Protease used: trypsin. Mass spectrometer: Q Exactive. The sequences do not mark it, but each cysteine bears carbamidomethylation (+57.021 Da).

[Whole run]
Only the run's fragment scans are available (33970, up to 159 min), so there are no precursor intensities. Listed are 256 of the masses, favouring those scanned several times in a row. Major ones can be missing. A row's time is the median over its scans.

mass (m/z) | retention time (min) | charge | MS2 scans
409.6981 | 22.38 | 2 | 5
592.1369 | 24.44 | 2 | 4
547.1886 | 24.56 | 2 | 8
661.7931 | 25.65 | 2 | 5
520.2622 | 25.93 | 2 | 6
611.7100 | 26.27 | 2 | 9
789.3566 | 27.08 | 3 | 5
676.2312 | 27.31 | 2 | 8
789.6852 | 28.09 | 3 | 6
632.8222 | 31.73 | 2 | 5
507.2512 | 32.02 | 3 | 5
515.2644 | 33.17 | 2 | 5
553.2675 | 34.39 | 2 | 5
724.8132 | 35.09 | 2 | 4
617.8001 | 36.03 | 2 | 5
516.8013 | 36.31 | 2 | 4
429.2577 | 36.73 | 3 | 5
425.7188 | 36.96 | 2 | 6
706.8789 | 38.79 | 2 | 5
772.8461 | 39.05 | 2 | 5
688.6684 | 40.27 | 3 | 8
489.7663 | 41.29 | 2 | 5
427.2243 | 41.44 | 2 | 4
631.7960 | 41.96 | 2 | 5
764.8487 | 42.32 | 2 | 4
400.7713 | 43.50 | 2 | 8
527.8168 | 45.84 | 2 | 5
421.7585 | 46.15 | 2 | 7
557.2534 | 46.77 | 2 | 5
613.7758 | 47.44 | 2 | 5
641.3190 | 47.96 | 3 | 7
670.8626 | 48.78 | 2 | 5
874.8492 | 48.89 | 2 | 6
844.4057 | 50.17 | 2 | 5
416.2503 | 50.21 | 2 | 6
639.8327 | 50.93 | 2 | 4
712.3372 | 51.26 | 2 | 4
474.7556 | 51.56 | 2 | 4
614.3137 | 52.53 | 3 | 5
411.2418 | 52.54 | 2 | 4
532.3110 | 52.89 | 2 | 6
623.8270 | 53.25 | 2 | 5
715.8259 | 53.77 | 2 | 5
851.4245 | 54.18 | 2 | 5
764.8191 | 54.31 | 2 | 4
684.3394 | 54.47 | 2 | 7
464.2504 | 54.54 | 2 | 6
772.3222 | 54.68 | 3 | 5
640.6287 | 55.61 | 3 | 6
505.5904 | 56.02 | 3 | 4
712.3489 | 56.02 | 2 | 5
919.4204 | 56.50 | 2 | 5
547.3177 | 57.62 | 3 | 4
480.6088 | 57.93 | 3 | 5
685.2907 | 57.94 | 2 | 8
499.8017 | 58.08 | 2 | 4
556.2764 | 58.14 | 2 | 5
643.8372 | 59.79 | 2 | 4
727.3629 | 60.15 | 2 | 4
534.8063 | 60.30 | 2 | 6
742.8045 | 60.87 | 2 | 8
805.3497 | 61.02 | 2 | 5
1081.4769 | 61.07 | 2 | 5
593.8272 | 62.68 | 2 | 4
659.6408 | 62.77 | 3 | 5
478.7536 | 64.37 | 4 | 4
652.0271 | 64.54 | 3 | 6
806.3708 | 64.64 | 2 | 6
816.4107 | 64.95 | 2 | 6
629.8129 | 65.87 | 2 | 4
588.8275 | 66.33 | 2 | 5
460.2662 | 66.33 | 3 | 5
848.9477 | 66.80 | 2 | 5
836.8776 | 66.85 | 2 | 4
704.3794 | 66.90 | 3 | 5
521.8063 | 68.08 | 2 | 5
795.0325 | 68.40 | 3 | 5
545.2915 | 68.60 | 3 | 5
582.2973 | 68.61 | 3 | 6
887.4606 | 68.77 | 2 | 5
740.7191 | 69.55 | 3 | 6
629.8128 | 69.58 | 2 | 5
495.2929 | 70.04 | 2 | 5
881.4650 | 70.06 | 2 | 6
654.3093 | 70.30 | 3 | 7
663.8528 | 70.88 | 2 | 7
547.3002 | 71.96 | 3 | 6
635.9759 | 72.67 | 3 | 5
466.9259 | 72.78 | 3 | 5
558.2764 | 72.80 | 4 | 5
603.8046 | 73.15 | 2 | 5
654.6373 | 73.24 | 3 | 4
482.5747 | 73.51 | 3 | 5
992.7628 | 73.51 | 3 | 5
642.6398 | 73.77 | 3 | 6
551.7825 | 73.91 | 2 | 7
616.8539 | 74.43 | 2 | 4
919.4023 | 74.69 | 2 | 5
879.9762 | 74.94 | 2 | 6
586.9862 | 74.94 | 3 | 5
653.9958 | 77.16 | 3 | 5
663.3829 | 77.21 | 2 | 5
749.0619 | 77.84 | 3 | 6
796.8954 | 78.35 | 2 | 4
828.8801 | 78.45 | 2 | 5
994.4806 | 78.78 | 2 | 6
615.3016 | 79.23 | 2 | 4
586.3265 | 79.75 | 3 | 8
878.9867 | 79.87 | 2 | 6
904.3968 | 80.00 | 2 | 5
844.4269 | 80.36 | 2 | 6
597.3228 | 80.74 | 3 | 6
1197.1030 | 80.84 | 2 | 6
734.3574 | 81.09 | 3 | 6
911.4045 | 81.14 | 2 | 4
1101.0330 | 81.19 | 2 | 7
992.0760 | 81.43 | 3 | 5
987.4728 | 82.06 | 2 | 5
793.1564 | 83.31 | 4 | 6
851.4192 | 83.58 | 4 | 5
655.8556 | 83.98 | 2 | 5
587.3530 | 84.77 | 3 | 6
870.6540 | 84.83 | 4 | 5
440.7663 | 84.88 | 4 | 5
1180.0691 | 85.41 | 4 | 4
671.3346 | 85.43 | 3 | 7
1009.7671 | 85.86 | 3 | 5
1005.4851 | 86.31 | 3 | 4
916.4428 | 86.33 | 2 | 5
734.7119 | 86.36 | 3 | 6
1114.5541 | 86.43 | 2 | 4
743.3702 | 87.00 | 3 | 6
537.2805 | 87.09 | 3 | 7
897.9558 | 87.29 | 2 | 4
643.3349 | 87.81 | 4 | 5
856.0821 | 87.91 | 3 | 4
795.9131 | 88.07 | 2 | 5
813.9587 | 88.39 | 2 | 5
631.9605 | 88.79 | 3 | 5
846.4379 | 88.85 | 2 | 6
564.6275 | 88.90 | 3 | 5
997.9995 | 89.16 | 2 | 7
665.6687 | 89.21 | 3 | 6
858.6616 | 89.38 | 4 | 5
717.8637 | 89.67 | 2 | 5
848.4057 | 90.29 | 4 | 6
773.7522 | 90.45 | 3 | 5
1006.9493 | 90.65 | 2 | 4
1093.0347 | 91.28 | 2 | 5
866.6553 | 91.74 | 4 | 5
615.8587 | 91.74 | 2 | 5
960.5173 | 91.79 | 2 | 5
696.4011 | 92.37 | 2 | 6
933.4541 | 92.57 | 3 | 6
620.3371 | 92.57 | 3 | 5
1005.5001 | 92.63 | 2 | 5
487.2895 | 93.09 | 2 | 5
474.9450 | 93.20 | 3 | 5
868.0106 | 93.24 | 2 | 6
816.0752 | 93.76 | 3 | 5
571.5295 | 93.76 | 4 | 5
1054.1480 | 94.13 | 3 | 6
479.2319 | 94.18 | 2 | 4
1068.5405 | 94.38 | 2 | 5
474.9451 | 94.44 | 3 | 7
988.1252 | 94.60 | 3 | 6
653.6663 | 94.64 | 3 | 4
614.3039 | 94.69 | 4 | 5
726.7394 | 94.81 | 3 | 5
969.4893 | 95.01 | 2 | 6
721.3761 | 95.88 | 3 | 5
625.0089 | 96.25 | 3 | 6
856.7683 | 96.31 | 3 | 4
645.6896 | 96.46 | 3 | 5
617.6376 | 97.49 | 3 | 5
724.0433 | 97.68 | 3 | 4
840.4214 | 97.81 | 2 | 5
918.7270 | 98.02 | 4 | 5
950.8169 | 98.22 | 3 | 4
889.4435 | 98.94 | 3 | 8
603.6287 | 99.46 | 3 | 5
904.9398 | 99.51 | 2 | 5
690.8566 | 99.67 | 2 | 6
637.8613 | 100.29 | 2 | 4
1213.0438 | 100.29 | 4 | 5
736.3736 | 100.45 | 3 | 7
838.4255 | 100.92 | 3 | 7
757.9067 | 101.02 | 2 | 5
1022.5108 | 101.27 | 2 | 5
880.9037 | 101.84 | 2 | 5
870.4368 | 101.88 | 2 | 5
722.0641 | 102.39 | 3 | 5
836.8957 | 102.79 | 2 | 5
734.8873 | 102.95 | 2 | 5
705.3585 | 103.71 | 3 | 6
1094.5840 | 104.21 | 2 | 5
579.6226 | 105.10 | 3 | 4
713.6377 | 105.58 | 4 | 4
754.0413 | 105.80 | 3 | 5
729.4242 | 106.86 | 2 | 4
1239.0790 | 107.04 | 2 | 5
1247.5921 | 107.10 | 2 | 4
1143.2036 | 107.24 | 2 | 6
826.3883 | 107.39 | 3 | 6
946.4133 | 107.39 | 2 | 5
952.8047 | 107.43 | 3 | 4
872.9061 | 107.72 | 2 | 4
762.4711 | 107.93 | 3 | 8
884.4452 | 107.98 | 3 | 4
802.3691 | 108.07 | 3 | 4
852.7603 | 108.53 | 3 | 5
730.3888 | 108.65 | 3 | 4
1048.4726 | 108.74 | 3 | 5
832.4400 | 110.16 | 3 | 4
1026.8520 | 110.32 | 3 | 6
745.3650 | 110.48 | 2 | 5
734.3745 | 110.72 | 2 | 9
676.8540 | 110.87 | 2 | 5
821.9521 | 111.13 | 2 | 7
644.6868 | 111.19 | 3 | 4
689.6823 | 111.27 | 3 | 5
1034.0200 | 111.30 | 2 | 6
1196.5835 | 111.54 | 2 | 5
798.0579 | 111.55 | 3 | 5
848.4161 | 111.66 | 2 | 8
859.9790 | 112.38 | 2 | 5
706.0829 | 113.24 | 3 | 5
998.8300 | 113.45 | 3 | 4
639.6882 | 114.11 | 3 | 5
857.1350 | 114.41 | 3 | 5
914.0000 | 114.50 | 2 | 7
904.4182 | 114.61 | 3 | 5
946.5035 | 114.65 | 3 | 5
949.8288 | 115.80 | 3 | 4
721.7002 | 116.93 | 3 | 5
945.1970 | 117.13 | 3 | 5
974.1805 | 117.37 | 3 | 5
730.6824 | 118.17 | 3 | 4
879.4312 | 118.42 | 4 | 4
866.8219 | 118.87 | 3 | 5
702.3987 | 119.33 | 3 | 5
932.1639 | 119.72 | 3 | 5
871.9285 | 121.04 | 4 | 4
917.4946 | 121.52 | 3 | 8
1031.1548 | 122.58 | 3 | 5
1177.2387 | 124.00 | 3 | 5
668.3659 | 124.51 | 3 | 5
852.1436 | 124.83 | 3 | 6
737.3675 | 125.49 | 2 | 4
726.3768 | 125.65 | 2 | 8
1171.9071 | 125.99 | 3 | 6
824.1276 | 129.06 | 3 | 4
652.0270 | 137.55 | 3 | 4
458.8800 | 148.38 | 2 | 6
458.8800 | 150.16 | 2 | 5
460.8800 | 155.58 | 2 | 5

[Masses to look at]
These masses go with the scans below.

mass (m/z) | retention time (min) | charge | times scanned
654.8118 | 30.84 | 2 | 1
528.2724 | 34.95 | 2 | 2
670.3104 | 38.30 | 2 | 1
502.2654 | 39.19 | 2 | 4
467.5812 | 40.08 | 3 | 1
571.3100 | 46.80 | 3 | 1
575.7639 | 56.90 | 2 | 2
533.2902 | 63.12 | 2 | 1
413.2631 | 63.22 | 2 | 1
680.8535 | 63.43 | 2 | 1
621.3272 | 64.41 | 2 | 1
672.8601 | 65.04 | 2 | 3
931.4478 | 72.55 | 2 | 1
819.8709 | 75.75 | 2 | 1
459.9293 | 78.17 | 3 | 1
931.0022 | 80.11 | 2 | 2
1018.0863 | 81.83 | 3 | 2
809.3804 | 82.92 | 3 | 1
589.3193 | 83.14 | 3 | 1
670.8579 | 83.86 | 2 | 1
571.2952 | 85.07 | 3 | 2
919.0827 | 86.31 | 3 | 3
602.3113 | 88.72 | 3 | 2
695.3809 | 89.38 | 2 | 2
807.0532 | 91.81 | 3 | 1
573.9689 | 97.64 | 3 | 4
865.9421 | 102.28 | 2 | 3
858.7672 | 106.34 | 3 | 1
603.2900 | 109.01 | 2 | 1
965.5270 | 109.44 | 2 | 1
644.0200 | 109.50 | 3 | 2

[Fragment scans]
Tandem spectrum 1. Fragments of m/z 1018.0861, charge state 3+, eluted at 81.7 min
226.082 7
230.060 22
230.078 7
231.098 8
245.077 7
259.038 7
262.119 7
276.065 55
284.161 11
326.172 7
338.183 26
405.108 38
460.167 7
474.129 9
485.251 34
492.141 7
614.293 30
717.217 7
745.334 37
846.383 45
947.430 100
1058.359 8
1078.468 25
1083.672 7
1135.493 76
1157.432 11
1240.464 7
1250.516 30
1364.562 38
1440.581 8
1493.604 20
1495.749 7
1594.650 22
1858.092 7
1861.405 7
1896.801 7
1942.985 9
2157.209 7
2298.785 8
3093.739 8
Assignments: 338.183 y2 +YR, 485.251 y3 +F, 614.293 y4 +E, 745.334 y5 +M, 846.383 y6 +T, 947.430 y7 +T, 1078.468 y8 +M, 1135.493 y9 +G, 1250.516 y10 +D, 1364.562 y11 +N, 1493.604 y12 +E, 1594.650 y13 +T, 276.065 b2 +CD, 405.108 b3 +E, 492.141 b4 +S, 1058.359 b8, 1157.432 b9 +V, 474.129 b4-18, 717.217 b6-18, 1240.464 b10-18, 1440.581 b12-18, 230.078 internal-ND, 231.098 internal-TE, 245.077 internal-DE, 460.167 internal-DESQ
Peptide candidates: {"CDESQDWHVTSLTENDGMTTMEFYR": "99%"}

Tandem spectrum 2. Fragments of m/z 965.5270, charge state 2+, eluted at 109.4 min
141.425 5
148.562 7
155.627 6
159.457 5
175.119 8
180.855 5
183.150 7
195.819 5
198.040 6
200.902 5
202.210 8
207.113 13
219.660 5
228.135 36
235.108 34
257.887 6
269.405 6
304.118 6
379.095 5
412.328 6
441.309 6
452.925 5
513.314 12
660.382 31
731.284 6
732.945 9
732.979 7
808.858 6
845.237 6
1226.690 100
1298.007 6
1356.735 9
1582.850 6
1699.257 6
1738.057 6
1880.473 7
Assignments: 175.119 y1 +R, 513.314 y4 +PLQ, 660.382 y5 +F, 1226.690 y10, 1582.850 y13 +NLE, 235.108 b2 +SF, 207.113 a2, 228.135 internal-IN
Peptide candidates: {"SFINLEPILQDFPLQR": "90%"}

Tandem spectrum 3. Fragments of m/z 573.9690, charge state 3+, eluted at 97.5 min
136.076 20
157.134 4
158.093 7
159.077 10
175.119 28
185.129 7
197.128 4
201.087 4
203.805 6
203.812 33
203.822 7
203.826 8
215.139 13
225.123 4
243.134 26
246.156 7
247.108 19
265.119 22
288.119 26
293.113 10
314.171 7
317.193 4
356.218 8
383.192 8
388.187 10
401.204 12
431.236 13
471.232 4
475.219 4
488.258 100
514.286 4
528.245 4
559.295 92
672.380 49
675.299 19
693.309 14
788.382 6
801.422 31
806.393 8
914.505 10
Assignments: nothing assigned
Peptide candidates: no confident match

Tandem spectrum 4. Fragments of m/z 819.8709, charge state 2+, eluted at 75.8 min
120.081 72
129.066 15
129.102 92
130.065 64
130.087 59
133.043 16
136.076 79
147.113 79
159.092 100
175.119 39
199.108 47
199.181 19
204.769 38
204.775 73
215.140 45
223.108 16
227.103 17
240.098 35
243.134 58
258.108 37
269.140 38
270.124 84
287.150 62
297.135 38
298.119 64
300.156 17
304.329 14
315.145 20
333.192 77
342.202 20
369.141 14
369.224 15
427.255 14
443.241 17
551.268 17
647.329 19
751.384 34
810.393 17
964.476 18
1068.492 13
Assignments: 147.113 y1 +K, 333.192 y2 +W, 647.329 y4 +WQ, 810.393 y5 +Y, 315.145 b2 +QW, 129.102 y1-18, 130.087 y1-17, 443.241 y3-18, 297.135 b2-18, 298.119 b2-17, 287.150 a2, 136.076 Y immonium, 159.092 W immonium
Peptide candidates: {"QWEQEQYWQWK": "99%"}

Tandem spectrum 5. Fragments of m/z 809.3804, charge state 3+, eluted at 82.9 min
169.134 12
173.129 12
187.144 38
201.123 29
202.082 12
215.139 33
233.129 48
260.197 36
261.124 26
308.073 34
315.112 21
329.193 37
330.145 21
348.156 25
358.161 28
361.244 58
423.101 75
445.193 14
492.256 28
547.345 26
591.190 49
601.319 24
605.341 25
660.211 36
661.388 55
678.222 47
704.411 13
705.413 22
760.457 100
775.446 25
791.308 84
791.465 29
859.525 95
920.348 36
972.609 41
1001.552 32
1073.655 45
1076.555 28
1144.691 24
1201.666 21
Assignments: nothing assigned
Peptide candidates: no reliable match

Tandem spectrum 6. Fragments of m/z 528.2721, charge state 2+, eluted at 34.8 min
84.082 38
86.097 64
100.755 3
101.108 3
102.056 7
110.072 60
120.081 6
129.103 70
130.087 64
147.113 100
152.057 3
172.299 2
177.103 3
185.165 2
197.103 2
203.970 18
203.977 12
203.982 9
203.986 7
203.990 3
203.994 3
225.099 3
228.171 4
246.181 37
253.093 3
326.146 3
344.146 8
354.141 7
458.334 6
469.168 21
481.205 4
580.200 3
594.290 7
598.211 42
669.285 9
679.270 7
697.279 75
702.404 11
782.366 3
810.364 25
Assignments: 147.113 y1 +K, 246.181 y2 +V, 458.334 y4 +VI, 702.404 y6 +DE, 354.141 b3 +(+42.01)-SSH, 469.168 b4 +D, 598.211 b5 +E, 697.279 b6 +V, 810.364 b7 +I, 129.103 y1-18, 130.087 y1-17, 228.171 y2-18, 580.200 b5-18, 679.270 b6-18, 102.056 a1, 326.146 a3, 669.285 a6, 782.366 a7, 197.103 internal-SH-28, 225.099 internal-SH, 253.093 internal-HD, 344.146 internal-DEV, 481.205 internal-HDEV, 84.082 K-17 immonium, 86.097 L/I immonium, 101.108 K immonium, 110.072 H immonium
Peptide candidates: {"(+42.01)-SSHDEVIVK": "99%"}

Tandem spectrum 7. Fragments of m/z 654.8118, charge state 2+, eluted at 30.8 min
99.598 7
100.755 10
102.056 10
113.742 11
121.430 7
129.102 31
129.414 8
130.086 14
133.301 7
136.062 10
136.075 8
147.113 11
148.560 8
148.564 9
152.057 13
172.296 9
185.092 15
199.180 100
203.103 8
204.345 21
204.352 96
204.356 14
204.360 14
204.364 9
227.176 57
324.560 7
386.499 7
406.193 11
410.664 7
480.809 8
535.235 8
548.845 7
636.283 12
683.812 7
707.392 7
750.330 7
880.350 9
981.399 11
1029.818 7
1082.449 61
Assignments: 147.113 y1 +K, 406.193 y4 +SGD, 535.235 y5 +E, 636.283 y6 +T, 880.350 y8 +DE, 981.399 y9 +T, 1082.449 y10 +T, 227.176 b2 +IL, 129.102 y1-18, 130.086 y1-17, 199.180 a2, 185.092 internal-TT-18, 203.103 internal-TT, 102.056 E immonium
Peptide candidates: {"ILTTDETESGDK": "99%"}

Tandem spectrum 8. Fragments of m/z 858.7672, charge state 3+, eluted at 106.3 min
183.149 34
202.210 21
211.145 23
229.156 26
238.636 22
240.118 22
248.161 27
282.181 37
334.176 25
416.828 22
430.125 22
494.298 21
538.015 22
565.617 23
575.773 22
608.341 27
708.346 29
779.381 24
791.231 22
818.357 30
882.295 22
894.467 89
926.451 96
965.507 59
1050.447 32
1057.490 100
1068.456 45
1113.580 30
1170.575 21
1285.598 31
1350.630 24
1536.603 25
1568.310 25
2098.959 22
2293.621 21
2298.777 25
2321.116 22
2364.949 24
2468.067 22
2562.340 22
Assignments: 248.161 y2 +TK, 494.298 y4 +FV, 608.341 y5 +N, 894.467 y8 +SAQ, 965.507 y9 +A, 818.357 b6, 1068.456 b8 +YS, 1050.447 b8-18, 282.181 internal-PIA
Peptide candidates: {"REMWNTYSPIALFASAQNFVTK": "90%"}

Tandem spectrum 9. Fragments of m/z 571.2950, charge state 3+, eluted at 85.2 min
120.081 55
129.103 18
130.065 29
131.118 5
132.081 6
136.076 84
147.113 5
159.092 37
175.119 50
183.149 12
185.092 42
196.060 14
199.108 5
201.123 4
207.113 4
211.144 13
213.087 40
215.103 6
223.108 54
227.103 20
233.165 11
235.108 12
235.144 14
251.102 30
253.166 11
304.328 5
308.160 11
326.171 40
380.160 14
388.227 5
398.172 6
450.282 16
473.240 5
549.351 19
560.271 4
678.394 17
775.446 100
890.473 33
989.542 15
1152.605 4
Assignments: 175.119 y1 +R, 450.282 y3 +FK, 549.351 y4 +V, 678.394 y5 +E, 775.446 y6 +P, 388.227 y6^2+, 890.473 y7 +D, 989.542 y8 +V, 1152.605 y9 +Y, 213.087 b2 +DP, 326.171 b3 +L, 473.240 b4 +F, 560.271 b5 +S, 308.160 b3-18, 185.092 a2, 183.149 internal-PL-28, 199.108 internal-PE-28, 207.113 internal-FS-28, 211.144 internal-PL, 215.103 internal-VD, 223.108 internal-SY-28, 227.103 internal-PE, 235.108 internal-FS, 251.102 internal-SY, 380.160 internal-FSY-18, 398.172 internal-FSY, 120.081 F immonium, 136.076 Y immonium
Peptide candidates: {"DPLFSYVDPEVFKR": "99%"}

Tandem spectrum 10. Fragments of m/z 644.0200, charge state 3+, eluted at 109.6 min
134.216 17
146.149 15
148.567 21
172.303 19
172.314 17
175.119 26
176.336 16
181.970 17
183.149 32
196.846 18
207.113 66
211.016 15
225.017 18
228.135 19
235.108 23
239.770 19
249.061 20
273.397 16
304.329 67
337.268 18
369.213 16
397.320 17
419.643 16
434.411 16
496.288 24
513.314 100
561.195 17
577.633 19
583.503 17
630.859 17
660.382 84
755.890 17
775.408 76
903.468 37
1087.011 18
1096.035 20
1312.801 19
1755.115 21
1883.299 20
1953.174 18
The same neutral mass as scan 2, in a different charge state and at about the same time. The peaks in common include scan 2's b2, y1, y4 and y5.
Assignments: 175.119 y1 +R, 513.314 y4 +PLQ, 660.382 y5 +F, 775.408 y6 +D, 903.468 y7 +Q, 235.108 b2 +SF, 496.288 y4-17, 207.113 a2, 228.135 internal-IN
Peptide candidates: {"SFINLEPILQDFPLQR": "90%"}

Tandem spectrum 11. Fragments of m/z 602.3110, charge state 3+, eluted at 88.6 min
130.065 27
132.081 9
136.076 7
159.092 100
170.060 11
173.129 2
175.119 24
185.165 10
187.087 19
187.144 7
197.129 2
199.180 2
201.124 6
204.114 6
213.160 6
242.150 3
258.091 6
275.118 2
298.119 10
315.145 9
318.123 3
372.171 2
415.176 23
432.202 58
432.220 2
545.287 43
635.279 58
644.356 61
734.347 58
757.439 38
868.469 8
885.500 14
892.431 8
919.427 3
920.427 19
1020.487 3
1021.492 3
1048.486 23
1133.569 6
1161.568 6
Assignments: 175.119 y1 +R, 432.202 y3 +PC, 545.287 y4 +L, 644.356 y5 +V, 757.439 y6 +L, 885.500 y7 +Q, 635.279 b5, 734.347 b6 +V, 920.427 b7 +W, 1048.486 b8 +Q, 1161.568 b9 +L, 318.123 y2-17, 415.176 y3-17, 868.469 y7-17, 892.431 a7, 1020.487 a8, 1133.569 a9, 185.165 internal-LV-28, 213.160 internal-LV, 242.150 internal-QL, 258.091 internal-PC, 315.145 internal-WQ, 159.092 W immonium, 1021.492 a8 13C
Peptide candidates: {"FRDTDVWQLVLPCR": "99%"}

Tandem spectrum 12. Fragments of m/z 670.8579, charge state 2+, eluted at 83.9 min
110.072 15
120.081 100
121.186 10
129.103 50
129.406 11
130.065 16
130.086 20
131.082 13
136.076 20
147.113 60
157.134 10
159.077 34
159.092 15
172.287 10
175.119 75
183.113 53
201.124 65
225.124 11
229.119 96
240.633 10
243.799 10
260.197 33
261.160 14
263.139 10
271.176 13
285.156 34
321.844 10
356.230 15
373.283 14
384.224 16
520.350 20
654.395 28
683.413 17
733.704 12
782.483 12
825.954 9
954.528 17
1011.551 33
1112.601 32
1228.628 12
Assignments: 147.113 y1 +K, 260.197 y2 +L, 373.283 y3 +L, 520.350 y4 +F, 683.413 y5 +Y, 782.483 y6 +V, 954.528 y8 +GD, 1011.551 y9 +G, 1112.601 y10 +T, 229.119 b2 +LD, 129.103 y1-18, 130.086 y1-17, 201.124 a2, 131.082 internal-TG-28, 159.077 internal-TG, 261.160 internal-FL, 263.139 internal-VY, 120.081 F immonium, 136.076 Y immonium
Peptide candidates: {"LDTGGDVYFLLK": "99%"}

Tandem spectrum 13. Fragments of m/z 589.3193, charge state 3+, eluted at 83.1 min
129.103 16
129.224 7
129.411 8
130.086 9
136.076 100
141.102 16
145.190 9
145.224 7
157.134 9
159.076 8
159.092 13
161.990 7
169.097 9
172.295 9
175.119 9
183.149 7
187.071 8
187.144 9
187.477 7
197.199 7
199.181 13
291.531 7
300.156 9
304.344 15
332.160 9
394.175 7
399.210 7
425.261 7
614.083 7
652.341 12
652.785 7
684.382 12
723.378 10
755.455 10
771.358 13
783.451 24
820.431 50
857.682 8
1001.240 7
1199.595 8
Assignments: 175.119 y1 +R, 652.341 y5, 723.378 y6 +A, 820.431 y7 +P, 684.382 b5, 783.451 b6 +V, 755.455 a6, 141.102 internal-PA-28, 169.097 internal-PA, 332.160 internal-YPA, 136.076 Y immonium, 159.092 W immonium
Peptide candidates: {"DRWIIVYPAYLNSR": "90%"}

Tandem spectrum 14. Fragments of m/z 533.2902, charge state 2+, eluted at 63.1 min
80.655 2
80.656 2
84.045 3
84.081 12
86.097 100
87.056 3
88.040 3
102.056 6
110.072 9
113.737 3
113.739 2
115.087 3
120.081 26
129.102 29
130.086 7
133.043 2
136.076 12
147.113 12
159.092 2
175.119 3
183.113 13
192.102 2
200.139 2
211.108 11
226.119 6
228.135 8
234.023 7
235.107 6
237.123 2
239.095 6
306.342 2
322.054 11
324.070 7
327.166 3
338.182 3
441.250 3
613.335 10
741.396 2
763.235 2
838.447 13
Assignments: 147.113 y1 +K, 441.250 y3 +FF, 613.335 y5 +TA, 741.396 y6 +Q, 838.447 y7 +P, 228.135 b2 +LN, 129.102 y1-18, 130.086 y1-17, 211.108 b2-17, 200.139 a2, 226.119 internal-PQ, 327.166 internal-PQT, 84.045 Q-17 immonium, 84.081 K-17 immonium, 86.097 L/I immonium, 87.056 N immonium, 120.081 F immonium
Peptide candidates: {"LNPQTAFFK": "99%"}

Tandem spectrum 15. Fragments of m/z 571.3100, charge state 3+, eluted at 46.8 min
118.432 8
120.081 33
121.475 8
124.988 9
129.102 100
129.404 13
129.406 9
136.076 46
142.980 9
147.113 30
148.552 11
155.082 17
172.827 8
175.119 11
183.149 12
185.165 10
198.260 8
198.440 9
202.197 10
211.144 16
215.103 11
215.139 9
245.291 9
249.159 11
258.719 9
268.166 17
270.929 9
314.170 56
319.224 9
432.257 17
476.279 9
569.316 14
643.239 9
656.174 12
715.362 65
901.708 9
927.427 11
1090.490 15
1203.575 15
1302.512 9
Assignments: 175.119 y1 +R, 432.257 y4 +GVT, 569.316 y5 +H, 927.427 y8 +NED, 1090.490 y9 +Y, 1203.575 y10 +I, 268.166 internal-GPL, 136.076 Y immonium
Peptide candidates: {"KGPLIIYNEDHGVTR": "99%"}

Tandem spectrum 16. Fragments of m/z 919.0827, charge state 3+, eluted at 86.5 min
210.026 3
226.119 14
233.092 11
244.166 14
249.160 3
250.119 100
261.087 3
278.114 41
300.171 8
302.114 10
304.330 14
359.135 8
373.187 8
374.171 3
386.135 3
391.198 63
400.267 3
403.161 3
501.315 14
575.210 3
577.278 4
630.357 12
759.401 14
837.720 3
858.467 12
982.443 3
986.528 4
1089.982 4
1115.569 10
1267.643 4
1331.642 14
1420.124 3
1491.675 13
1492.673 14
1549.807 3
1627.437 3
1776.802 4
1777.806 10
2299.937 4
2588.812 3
Assignments: 244.166 y2 +PK, 400.267 y3 +R, 501.315 y4 +T, 630.357 y5 +E, 759.401 y6 +E, 858.467 y7 +V, 986.528 y8 +Q, 1115.569 y9 +E, 1331.642 y11 +SE, 1491.675 y12 +C, 1776.802 y15 +GDL, 1089.982 y18^2+ +TDW, 278.114 b2 +NY, 391.198 b3 +L, 577.278 b4 +W, 261.087 b2-17, 373.187 b3-18, 374.171 b3-17, 250.119 a2, 300.171 internal-LW, 302.114 internal-DW, 359.135 internal-DWG, 403.161 internal-WTD, 1492.673 y12 13C
Peptide candidates: {"NYLWTDWGDLCSEEQVEETRPK": "99%"}

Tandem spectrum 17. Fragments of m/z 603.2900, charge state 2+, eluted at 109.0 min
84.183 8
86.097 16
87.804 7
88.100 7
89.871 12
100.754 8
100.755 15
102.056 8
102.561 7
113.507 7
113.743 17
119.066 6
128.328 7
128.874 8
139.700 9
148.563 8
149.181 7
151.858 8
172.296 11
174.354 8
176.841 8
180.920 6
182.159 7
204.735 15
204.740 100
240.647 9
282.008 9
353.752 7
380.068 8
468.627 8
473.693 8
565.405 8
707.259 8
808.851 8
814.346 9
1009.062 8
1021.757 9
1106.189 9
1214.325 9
Assignments: nothing assigned
Peptide candidates: no peptide assigned

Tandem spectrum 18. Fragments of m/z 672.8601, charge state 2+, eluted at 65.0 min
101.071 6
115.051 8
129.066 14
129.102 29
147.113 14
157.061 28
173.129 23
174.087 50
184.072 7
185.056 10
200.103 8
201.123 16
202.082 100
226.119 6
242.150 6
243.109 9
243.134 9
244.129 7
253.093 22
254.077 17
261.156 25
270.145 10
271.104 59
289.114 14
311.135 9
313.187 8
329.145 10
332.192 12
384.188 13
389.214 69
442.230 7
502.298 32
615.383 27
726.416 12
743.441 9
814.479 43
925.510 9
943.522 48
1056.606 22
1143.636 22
Assignments: 147.113 y1 +K, 261.156 y2 +N, 332.192 y3 +A, 389.214 y4 +G, 502.298 y5 +L, 615.383 y6 +L, 743.441 y7 +Q, 814.479 y8 +A, 943.522 y9 +E, 1056.606 y10 +L, 1143.636 y11 +S, 202.082 b2 +NS, 289.114 b3 +S, 129.102 y1-18, 244.129 y2-17, 726.416 y7-17, 925.510 y9-18, 184.072 b2-18, 185.056 b2-17, 271.104 b3-18, 384.188 b4-18, 174.087 a2, 129.066 internal-GA, 173.129 internal-SL-28, 200.103 internal-AQ, 201.123 internal-SL, 242.150 internal-QL, 243.109 internal-GAN, 243.134 internal-LE, 311.135 internal-EAQ-18, 313.187 internal-AQL, 329.145 internal-EAQ, 442.230 internal-LEAQ, 101.071 Q immonium
Peptide candidates: {"NSSLEAQLLGANK": "99%"}

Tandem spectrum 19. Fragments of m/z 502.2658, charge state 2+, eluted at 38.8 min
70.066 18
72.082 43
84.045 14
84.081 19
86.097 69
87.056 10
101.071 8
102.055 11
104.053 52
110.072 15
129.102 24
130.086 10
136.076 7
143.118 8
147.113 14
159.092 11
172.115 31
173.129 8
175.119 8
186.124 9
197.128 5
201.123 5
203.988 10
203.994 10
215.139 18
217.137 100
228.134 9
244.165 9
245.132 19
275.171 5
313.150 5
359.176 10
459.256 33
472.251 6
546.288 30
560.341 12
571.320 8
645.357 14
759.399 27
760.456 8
Assignments: 147.113 y1 +K, 275.171 y3 +GA, 459.256 y5 +PS, 546.288 y6 +S, 645.357 y7 +V, 759.399 y8 +N, 245.132 b2 +ML, 359.176 b3 +N, 129.102 y1-18, 130.086 y1-17, 201.123 y2-17, 217.137 a2, 228.134 internal-LN, 313.150 internal-PSGA, 70.066 P immonium, 72.082 V immonium, 84.081 K-17 immonium, 86.097 L/I immonium, 87.056 N immonium, 104.053 M immonium
Peptide candidates: {"MLNVSPSGAK": "99%"}

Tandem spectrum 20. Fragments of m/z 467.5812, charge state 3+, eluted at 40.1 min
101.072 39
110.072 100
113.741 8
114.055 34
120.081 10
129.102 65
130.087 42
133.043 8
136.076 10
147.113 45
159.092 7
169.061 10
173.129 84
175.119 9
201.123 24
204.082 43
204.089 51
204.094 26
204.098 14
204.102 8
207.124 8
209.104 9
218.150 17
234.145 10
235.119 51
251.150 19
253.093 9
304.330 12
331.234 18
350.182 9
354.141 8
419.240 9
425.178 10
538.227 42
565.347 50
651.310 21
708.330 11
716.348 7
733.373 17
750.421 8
Assignments: 147.113 y1 +K, 218.150 y2 +A, 331.234 y3 +L, 565.347 y5 +PH, 750.421 y7 +GQ, 114.055 b1 +(+42.01)-A, 538.227 b5, 651.310 b6 +L, 708.330 b7 +G, 129.102 y1-18, 130.087 y1-17, 201.123 y2-17, 207.124 internal-PH-28, 209.104 internal-HA, 235.119 internal-PH, 251.150 internal-HL, 253.093 internal-DH, 354.141 internal-TDH, 419.240 internal-PHLA, 425.178 internal-TDHA, 101.072 Q immonium, 110.072 H immonium
Peptide candidates: {"(+42.01)-ATDHALGQPHLAK": "99%"}

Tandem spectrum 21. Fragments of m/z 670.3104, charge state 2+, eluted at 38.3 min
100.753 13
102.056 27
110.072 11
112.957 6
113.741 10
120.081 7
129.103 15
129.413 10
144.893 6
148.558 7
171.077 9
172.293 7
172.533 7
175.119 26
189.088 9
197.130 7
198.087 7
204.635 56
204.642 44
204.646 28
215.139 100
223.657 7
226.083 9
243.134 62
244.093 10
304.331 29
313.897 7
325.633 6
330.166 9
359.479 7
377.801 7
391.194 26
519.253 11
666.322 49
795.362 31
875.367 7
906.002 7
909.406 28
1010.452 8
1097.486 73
Assignments: 175.119 y1 +R, 391.194 y3 +SE, 519.253 y4 +Q, 666.322 y5 +F, 795.362 y6 +E, 909.406 y7 +N, 1010.452 y8 +T, 1097.486 y9 +S, 243.134 b2 +LE, 330.166 b3 +S, 215.139 a2, 171.077 internal-ST-18, 189.088 internal-ST, 226.083 internal-NE-18, 244.093 internal-NE, 102.056 E immonium, 120.081 F immonium
Peptide candidates: {"LESTNEFQSER": "99%"}

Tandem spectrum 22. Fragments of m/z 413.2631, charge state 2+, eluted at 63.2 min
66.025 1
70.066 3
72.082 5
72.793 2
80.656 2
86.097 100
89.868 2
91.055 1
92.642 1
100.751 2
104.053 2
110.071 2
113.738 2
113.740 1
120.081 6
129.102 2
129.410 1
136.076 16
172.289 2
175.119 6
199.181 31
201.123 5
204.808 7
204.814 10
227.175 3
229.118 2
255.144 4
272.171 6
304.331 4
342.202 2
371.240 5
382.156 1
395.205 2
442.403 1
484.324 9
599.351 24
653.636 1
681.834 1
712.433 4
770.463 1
Assignments: 175.119 y1 +R, 272.171 y2 +P, 371.240 y3 +V, 484.324 y4 +I, 599.351 y5 +D, 712.433 y6 +I, 227.175 b2 +LI, 342.202 b3 +D, 255.144 y2-17, 199.181 a2, 201.123 internal-ID-28, 229.118 internal-ID, 70.066 P immonium, 72.082 V immonium, 86.097 L/I immonium
Peptide candidates: {"LIDIVPR": "50%", "LIDLVPR": "50%"}
These differ only by I and L, which have the same mass.

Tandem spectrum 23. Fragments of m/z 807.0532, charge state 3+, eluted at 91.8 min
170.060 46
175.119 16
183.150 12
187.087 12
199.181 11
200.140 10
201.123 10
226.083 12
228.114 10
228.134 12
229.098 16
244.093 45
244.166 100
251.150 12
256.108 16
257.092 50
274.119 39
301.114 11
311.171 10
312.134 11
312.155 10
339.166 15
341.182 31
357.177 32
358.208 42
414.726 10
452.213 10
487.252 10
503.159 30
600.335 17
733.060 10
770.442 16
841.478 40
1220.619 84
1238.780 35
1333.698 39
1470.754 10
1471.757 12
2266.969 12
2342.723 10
Assignments: 244.166 y2 +PK, 358.208 y3 +N, 487.252 y4 +E, 600.335 y5 +L, 770.442 y7 +GI, 841.478 y8 +A, 1220.619 y11 +SYE, 1333.698 y12 +I, 1470.754 y13 +H, 274.119 b2 +WS, 341.182 y3-17, 256.108 b2-18, 200.140 internal-NL-28, 201.123 internal-IS, 226.083 internal-EN-18, 228.134 internal-NL, 244.093 internal-EN, 251.150 internal-HI, 301.114 internal-DAN, 339.166 internal-LEN-18, 357.177 internal-LEN, 1471.757 y13 13C
Peptide candidates: {"WSMDANLMHISYEAGILENPK": "99%"}

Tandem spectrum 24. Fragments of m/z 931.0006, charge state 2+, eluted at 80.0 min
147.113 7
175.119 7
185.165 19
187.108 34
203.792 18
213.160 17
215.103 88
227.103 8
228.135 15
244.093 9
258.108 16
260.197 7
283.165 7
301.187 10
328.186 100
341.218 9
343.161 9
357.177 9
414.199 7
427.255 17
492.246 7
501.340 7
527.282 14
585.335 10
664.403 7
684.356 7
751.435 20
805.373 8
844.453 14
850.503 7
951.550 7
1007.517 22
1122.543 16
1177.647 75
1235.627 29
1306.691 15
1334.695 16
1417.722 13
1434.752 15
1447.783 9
Assignments: 147.113 y1 +K, 260.197 y2 +L, 501.340 y4 +QL, 664.403 y5 +Y, 751.435 y6 +S, 850.503 y7 +V, 951.550 y8 +T, 1177.647 y10 +PE, 1306.691 y11 +E, 1434.752 y12 +Q, 215.103 b2 +DV, 328.186 b3 +L, 427.255 b4 +V, 684.356 b6 +QE, 1417.722 y12-17, 187.108 a2, 185.165 internal-VL-28, 213.160 internal-VL, 227.103 internal-EP, 228.135 internal-VQ, 258.108 internal-QE, 341.218 internal-LVQ, 357.177 internal-VQE, 492.246 internal-SYQL
Peptide candidates: {"DVLVQEPETVSYQLLK": "99%"}

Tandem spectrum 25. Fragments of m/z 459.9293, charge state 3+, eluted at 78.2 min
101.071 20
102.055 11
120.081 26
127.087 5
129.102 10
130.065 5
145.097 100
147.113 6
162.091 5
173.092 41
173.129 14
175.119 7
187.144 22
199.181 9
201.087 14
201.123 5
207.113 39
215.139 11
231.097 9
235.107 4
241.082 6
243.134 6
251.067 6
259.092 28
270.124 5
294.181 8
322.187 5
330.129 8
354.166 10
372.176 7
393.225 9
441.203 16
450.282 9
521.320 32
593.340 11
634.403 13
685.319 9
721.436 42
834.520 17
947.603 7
Assignments: 147.113 y1 +K, 450.282 y3 +FR, 521.320 y4 +A, 634.403 y5 +I, 721.436 y6 +S, 834.520 y7 +L, 947.603 y8 +L, 173.092 b2 +TA, 129.102 y1-18, 145.097 a2, 173.129 internal-LS-28, 201.087 internal-AE, 201.123 internal-LS, 215.139 internal-EL-28, 231.097 internal-EE-28, 241.082 internal-EE-18, 243.134 internal-EL, 259.092 internal-EE, 330.129 internal-AEE, 354.166 internal-EEL-18, 372.176 internal-EEL, 102.055 E immonium, 120.081 F immonium
Peptide candidates: {"TAEELLSIAFRK": "99%"}

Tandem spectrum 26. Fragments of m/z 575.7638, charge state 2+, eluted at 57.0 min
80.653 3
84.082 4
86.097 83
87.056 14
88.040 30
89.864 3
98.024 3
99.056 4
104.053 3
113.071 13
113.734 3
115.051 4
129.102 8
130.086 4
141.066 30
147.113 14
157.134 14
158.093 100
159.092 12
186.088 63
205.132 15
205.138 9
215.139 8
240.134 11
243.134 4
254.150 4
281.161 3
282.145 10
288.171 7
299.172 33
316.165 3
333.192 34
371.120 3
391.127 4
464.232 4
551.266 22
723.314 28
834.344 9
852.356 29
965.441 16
Assignments: 147.113 y1 +K, 333.192 y2 +W, 464.232 y3 +M, 551.266 y4 +S, 723.314 y6 +GD, 852.356 y7 +E, 965.441 y8 +L, 186.088 b2 +NA, 299.172 b3 +L, 129.102 y1-18, 130.086 y1-17, 316.165 y2-17, 834.344 y7-18, 281.161 b3-18, 282.145 b3-17, 87.056 a1, 158.093 a2, 215.139 internal-LE-28, 243.134 internal-LE, 391.127 internal-GDSM, 84.082 K-17 immonium, 86.097 L/I immonium, 88.040 D immonium, 104.053 M immonium, 159.092 W immonium
Peptide candidates: {"NALEGDSMWK": "99%"}

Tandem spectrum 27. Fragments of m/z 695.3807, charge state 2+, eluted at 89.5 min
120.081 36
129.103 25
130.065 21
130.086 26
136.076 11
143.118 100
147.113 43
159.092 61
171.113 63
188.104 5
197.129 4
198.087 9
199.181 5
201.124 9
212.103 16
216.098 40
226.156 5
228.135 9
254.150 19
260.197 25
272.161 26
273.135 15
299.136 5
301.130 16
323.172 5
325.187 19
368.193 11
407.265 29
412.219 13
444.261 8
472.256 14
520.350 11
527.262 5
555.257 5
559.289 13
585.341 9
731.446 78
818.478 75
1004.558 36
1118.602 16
Assignments: 147.113 y1 +K, 260.197 y2 +L, 407.265 y3 +F, 520.350 y4 +L, 731.446 y6 +PN, 818.478 y7 +S, 1004.558 y8 +W, 1118.602 y9 +N, 171.113 b2 +GL, 272.161 b3 +T, 129.103 y1-18, 130.086 y1-17, 254.150 b3-18, 368.193 b4-18, 555.257 b5-17, 143.118 a2, 188.104 internal-TN-28, 198.087 internal-TN-18, 212.103 internal-PN, 216.098 internal-TN, 228.135 internal-NL, 273.135 internal-NW-28, 299.136 internal-SPN, 301.130 internal-NW, 325.187 internal-PNL, 412.219 internal-SPNL, 472.256 internal-PNLF, 585.341 internal-PNLFL, 120.081 F immonium, 159.092 W immonium
Peptide candidates: {"GLTNWSPNLFLK": "99%"}

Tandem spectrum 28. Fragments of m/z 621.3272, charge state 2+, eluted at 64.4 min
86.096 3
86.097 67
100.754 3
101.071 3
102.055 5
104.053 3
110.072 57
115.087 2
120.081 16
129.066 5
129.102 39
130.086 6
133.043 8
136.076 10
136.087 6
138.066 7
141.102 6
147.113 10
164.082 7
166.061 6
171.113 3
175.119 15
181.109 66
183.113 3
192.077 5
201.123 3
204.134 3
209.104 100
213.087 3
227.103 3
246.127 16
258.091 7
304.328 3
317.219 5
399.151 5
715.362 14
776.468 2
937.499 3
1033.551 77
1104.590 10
Assignments: 175.119 y1 +R, 776.468 y6, 1033.551 y8 +PC, 1104.590 y9 +A, 209.104 b2 +HA, 181.109 a2, 258.091 internal-PC, 86.097 L/I immonium, 102.055 E immonium, 110.072 H immonium, 120.081 F immonium, 133.043 C(cam) immonium
Peptide candidates: {"HAPCVEFLIR": "90%"}

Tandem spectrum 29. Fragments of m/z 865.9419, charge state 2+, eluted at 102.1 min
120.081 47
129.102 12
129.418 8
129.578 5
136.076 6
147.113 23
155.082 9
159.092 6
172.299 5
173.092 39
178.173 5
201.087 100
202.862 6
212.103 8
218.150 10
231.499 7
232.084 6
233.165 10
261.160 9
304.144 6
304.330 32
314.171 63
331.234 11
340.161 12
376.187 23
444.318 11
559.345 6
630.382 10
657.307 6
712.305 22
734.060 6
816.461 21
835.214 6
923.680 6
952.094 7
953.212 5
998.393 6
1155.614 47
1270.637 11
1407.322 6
Assignments: 147.113 y1 +K, 218.150 y2 +A, 331.234 y3 +L, 444.318 y4 +I, 559.345 y5 +D, 630.382 y6 +A, 816.461 y7 +W, 1155.614 y10 +PNQ, 1270.637 y11 +D, 201.087 b2 +AE, 314.171 b3 +L, 129.102 y1-18, 173.092 a2, 212.103 internal-PN, 233.165 internal-LF-28, 261.160 internal-LF, 340.161 internal-PNQ, 376.187 internal-LFD, 712.305 internal-PNQWAD, 120.081 F immonium, 159.092 W immonium
Peptide candidates: {"AELFDPNQWADILAK": "99%"}

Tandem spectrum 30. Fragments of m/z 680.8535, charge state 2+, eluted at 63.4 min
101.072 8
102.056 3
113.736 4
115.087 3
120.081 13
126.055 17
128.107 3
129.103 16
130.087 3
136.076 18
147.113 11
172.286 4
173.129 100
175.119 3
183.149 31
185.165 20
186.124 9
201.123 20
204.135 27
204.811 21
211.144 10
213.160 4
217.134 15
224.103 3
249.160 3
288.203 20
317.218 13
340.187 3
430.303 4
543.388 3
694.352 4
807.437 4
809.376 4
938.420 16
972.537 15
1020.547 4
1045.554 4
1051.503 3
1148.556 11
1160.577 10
Assignments: nothing assigned
Peptide candidates: none found

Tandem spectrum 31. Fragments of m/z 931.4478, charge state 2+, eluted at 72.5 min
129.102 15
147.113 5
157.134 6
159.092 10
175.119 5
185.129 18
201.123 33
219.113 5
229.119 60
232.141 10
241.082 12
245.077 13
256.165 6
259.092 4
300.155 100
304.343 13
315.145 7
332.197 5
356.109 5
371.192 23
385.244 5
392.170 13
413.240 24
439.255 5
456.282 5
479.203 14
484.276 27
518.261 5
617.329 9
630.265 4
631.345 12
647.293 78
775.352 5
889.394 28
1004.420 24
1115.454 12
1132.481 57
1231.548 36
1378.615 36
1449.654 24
Assignments: 175.119 y1 +R, 232.141 y2 +G, 392.170 y3 +C, 479.203 y4 +S, 647.293 y6 +PA, 775.352 y7 +Q, 889.394 y8 +N, 1004.420 y9 +D, 1132.481 y10 +Q, 1231.548 y11 +V, 1378.615 y12 +F, 1449.654 y13 +A, 229.119 b2 +DI, 300.155 b3 +A, 413.240 b4 +L, 484.276 b5 +A, 631.345 b6 +F, 630.265 y6-17, 1115.454 y10-17, 201.123 a2, 385.244 a4, 456.282 a5, 157.134 internal-IA-28, 185.129 internal-IA, 219.113 internal-AF, 256.165 internal-ALA, 332.197 internal-LAF
Peptide candidates: {"DIALAFVQDNQPASCGR": "75%"}

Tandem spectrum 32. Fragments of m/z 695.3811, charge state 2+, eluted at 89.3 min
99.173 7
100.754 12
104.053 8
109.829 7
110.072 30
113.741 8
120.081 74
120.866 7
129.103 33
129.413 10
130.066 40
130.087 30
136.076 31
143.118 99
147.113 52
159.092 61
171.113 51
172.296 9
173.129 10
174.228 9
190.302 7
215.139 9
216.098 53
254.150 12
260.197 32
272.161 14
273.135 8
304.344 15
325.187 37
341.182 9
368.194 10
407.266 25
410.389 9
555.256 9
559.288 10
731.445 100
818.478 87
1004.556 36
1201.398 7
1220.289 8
The same precursor as scan 27 and at about the same time. The peaks in common include that scan's b2, b3, y1, y2, y3, y6, y7 and y8.
Assignments: 147.113 y1 +K, 260.197 y2 +L, 407.266 y3 +F, 731.445 y6 +PNL, 818.478 y7 +S, 1004.556 y8 +W, 171.113 b2 +GL, 272.161 b3 +T, 129.103 y1-18, 130.087 y1-17, 254.150 b3-18, 368.194 b4-18, 555.256 b5-17, 143.118 a2, 215.139 internal-LT, 216.098 internal-TN, 325.187 internal-PNL, 120.081 F immonium, 159.092 W immonium
Peptide candidates: {"GLTNWSPNLFLK": "99%"}

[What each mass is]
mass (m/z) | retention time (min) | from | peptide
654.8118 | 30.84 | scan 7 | ILTTDETESGDK
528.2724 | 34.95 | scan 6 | (+42.01)-SSHDEVIVK
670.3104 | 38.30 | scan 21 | LESTNEFQSER
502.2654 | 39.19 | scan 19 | MLNVSPSGAK
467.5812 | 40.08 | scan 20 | (+42.01)-ATDHALGQPHLAK
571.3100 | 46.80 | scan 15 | KGPLIIYNEDHGVTR
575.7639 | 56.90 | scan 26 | NALEGDSMWK
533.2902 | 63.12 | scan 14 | LNPQTAFFK
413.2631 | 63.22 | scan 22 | LIDIVPR (I or L uncertain)
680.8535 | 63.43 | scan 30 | unknown
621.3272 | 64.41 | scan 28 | HAPCVEFLIR
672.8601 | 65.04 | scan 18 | NSSLEAQLLGANK
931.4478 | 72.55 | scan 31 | DIALAFVQDNQPASCGR (uncertain)
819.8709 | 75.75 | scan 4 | QWEQEQYWQWK
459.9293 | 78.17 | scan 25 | TAEELLSIAFRK
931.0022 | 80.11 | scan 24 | DVLVQEPETVSYQLLK
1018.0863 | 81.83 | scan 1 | CDESQDWHVTSLTENDGMTTMEFYR
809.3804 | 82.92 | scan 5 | unknown
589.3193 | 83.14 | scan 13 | DRWIIVYPAYLNSR
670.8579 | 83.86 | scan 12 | LDTGGDVYFLLK
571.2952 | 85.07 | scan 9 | DPLFSYVDPEVFKR
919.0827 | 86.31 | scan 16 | NYLWTDWGDLCSEEQVEETRPK
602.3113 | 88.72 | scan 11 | FRDTDVWQLVLPCR
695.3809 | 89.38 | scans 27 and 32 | GLTNWSPNLFLK
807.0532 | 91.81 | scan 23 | WSMDANLMHISYEAGILENPK
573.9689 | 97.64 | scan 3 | unknown
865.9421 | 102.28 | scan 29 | AELFDPNQWADILAK
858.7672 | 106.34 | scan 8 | REMWNTYSPIALFASAQNFVTK
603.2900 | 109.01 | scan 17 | unknown
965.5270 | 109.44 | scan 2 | SFINLEPILQDFPLQR
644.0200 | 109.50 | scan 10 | SFINLEPILQDFPLQR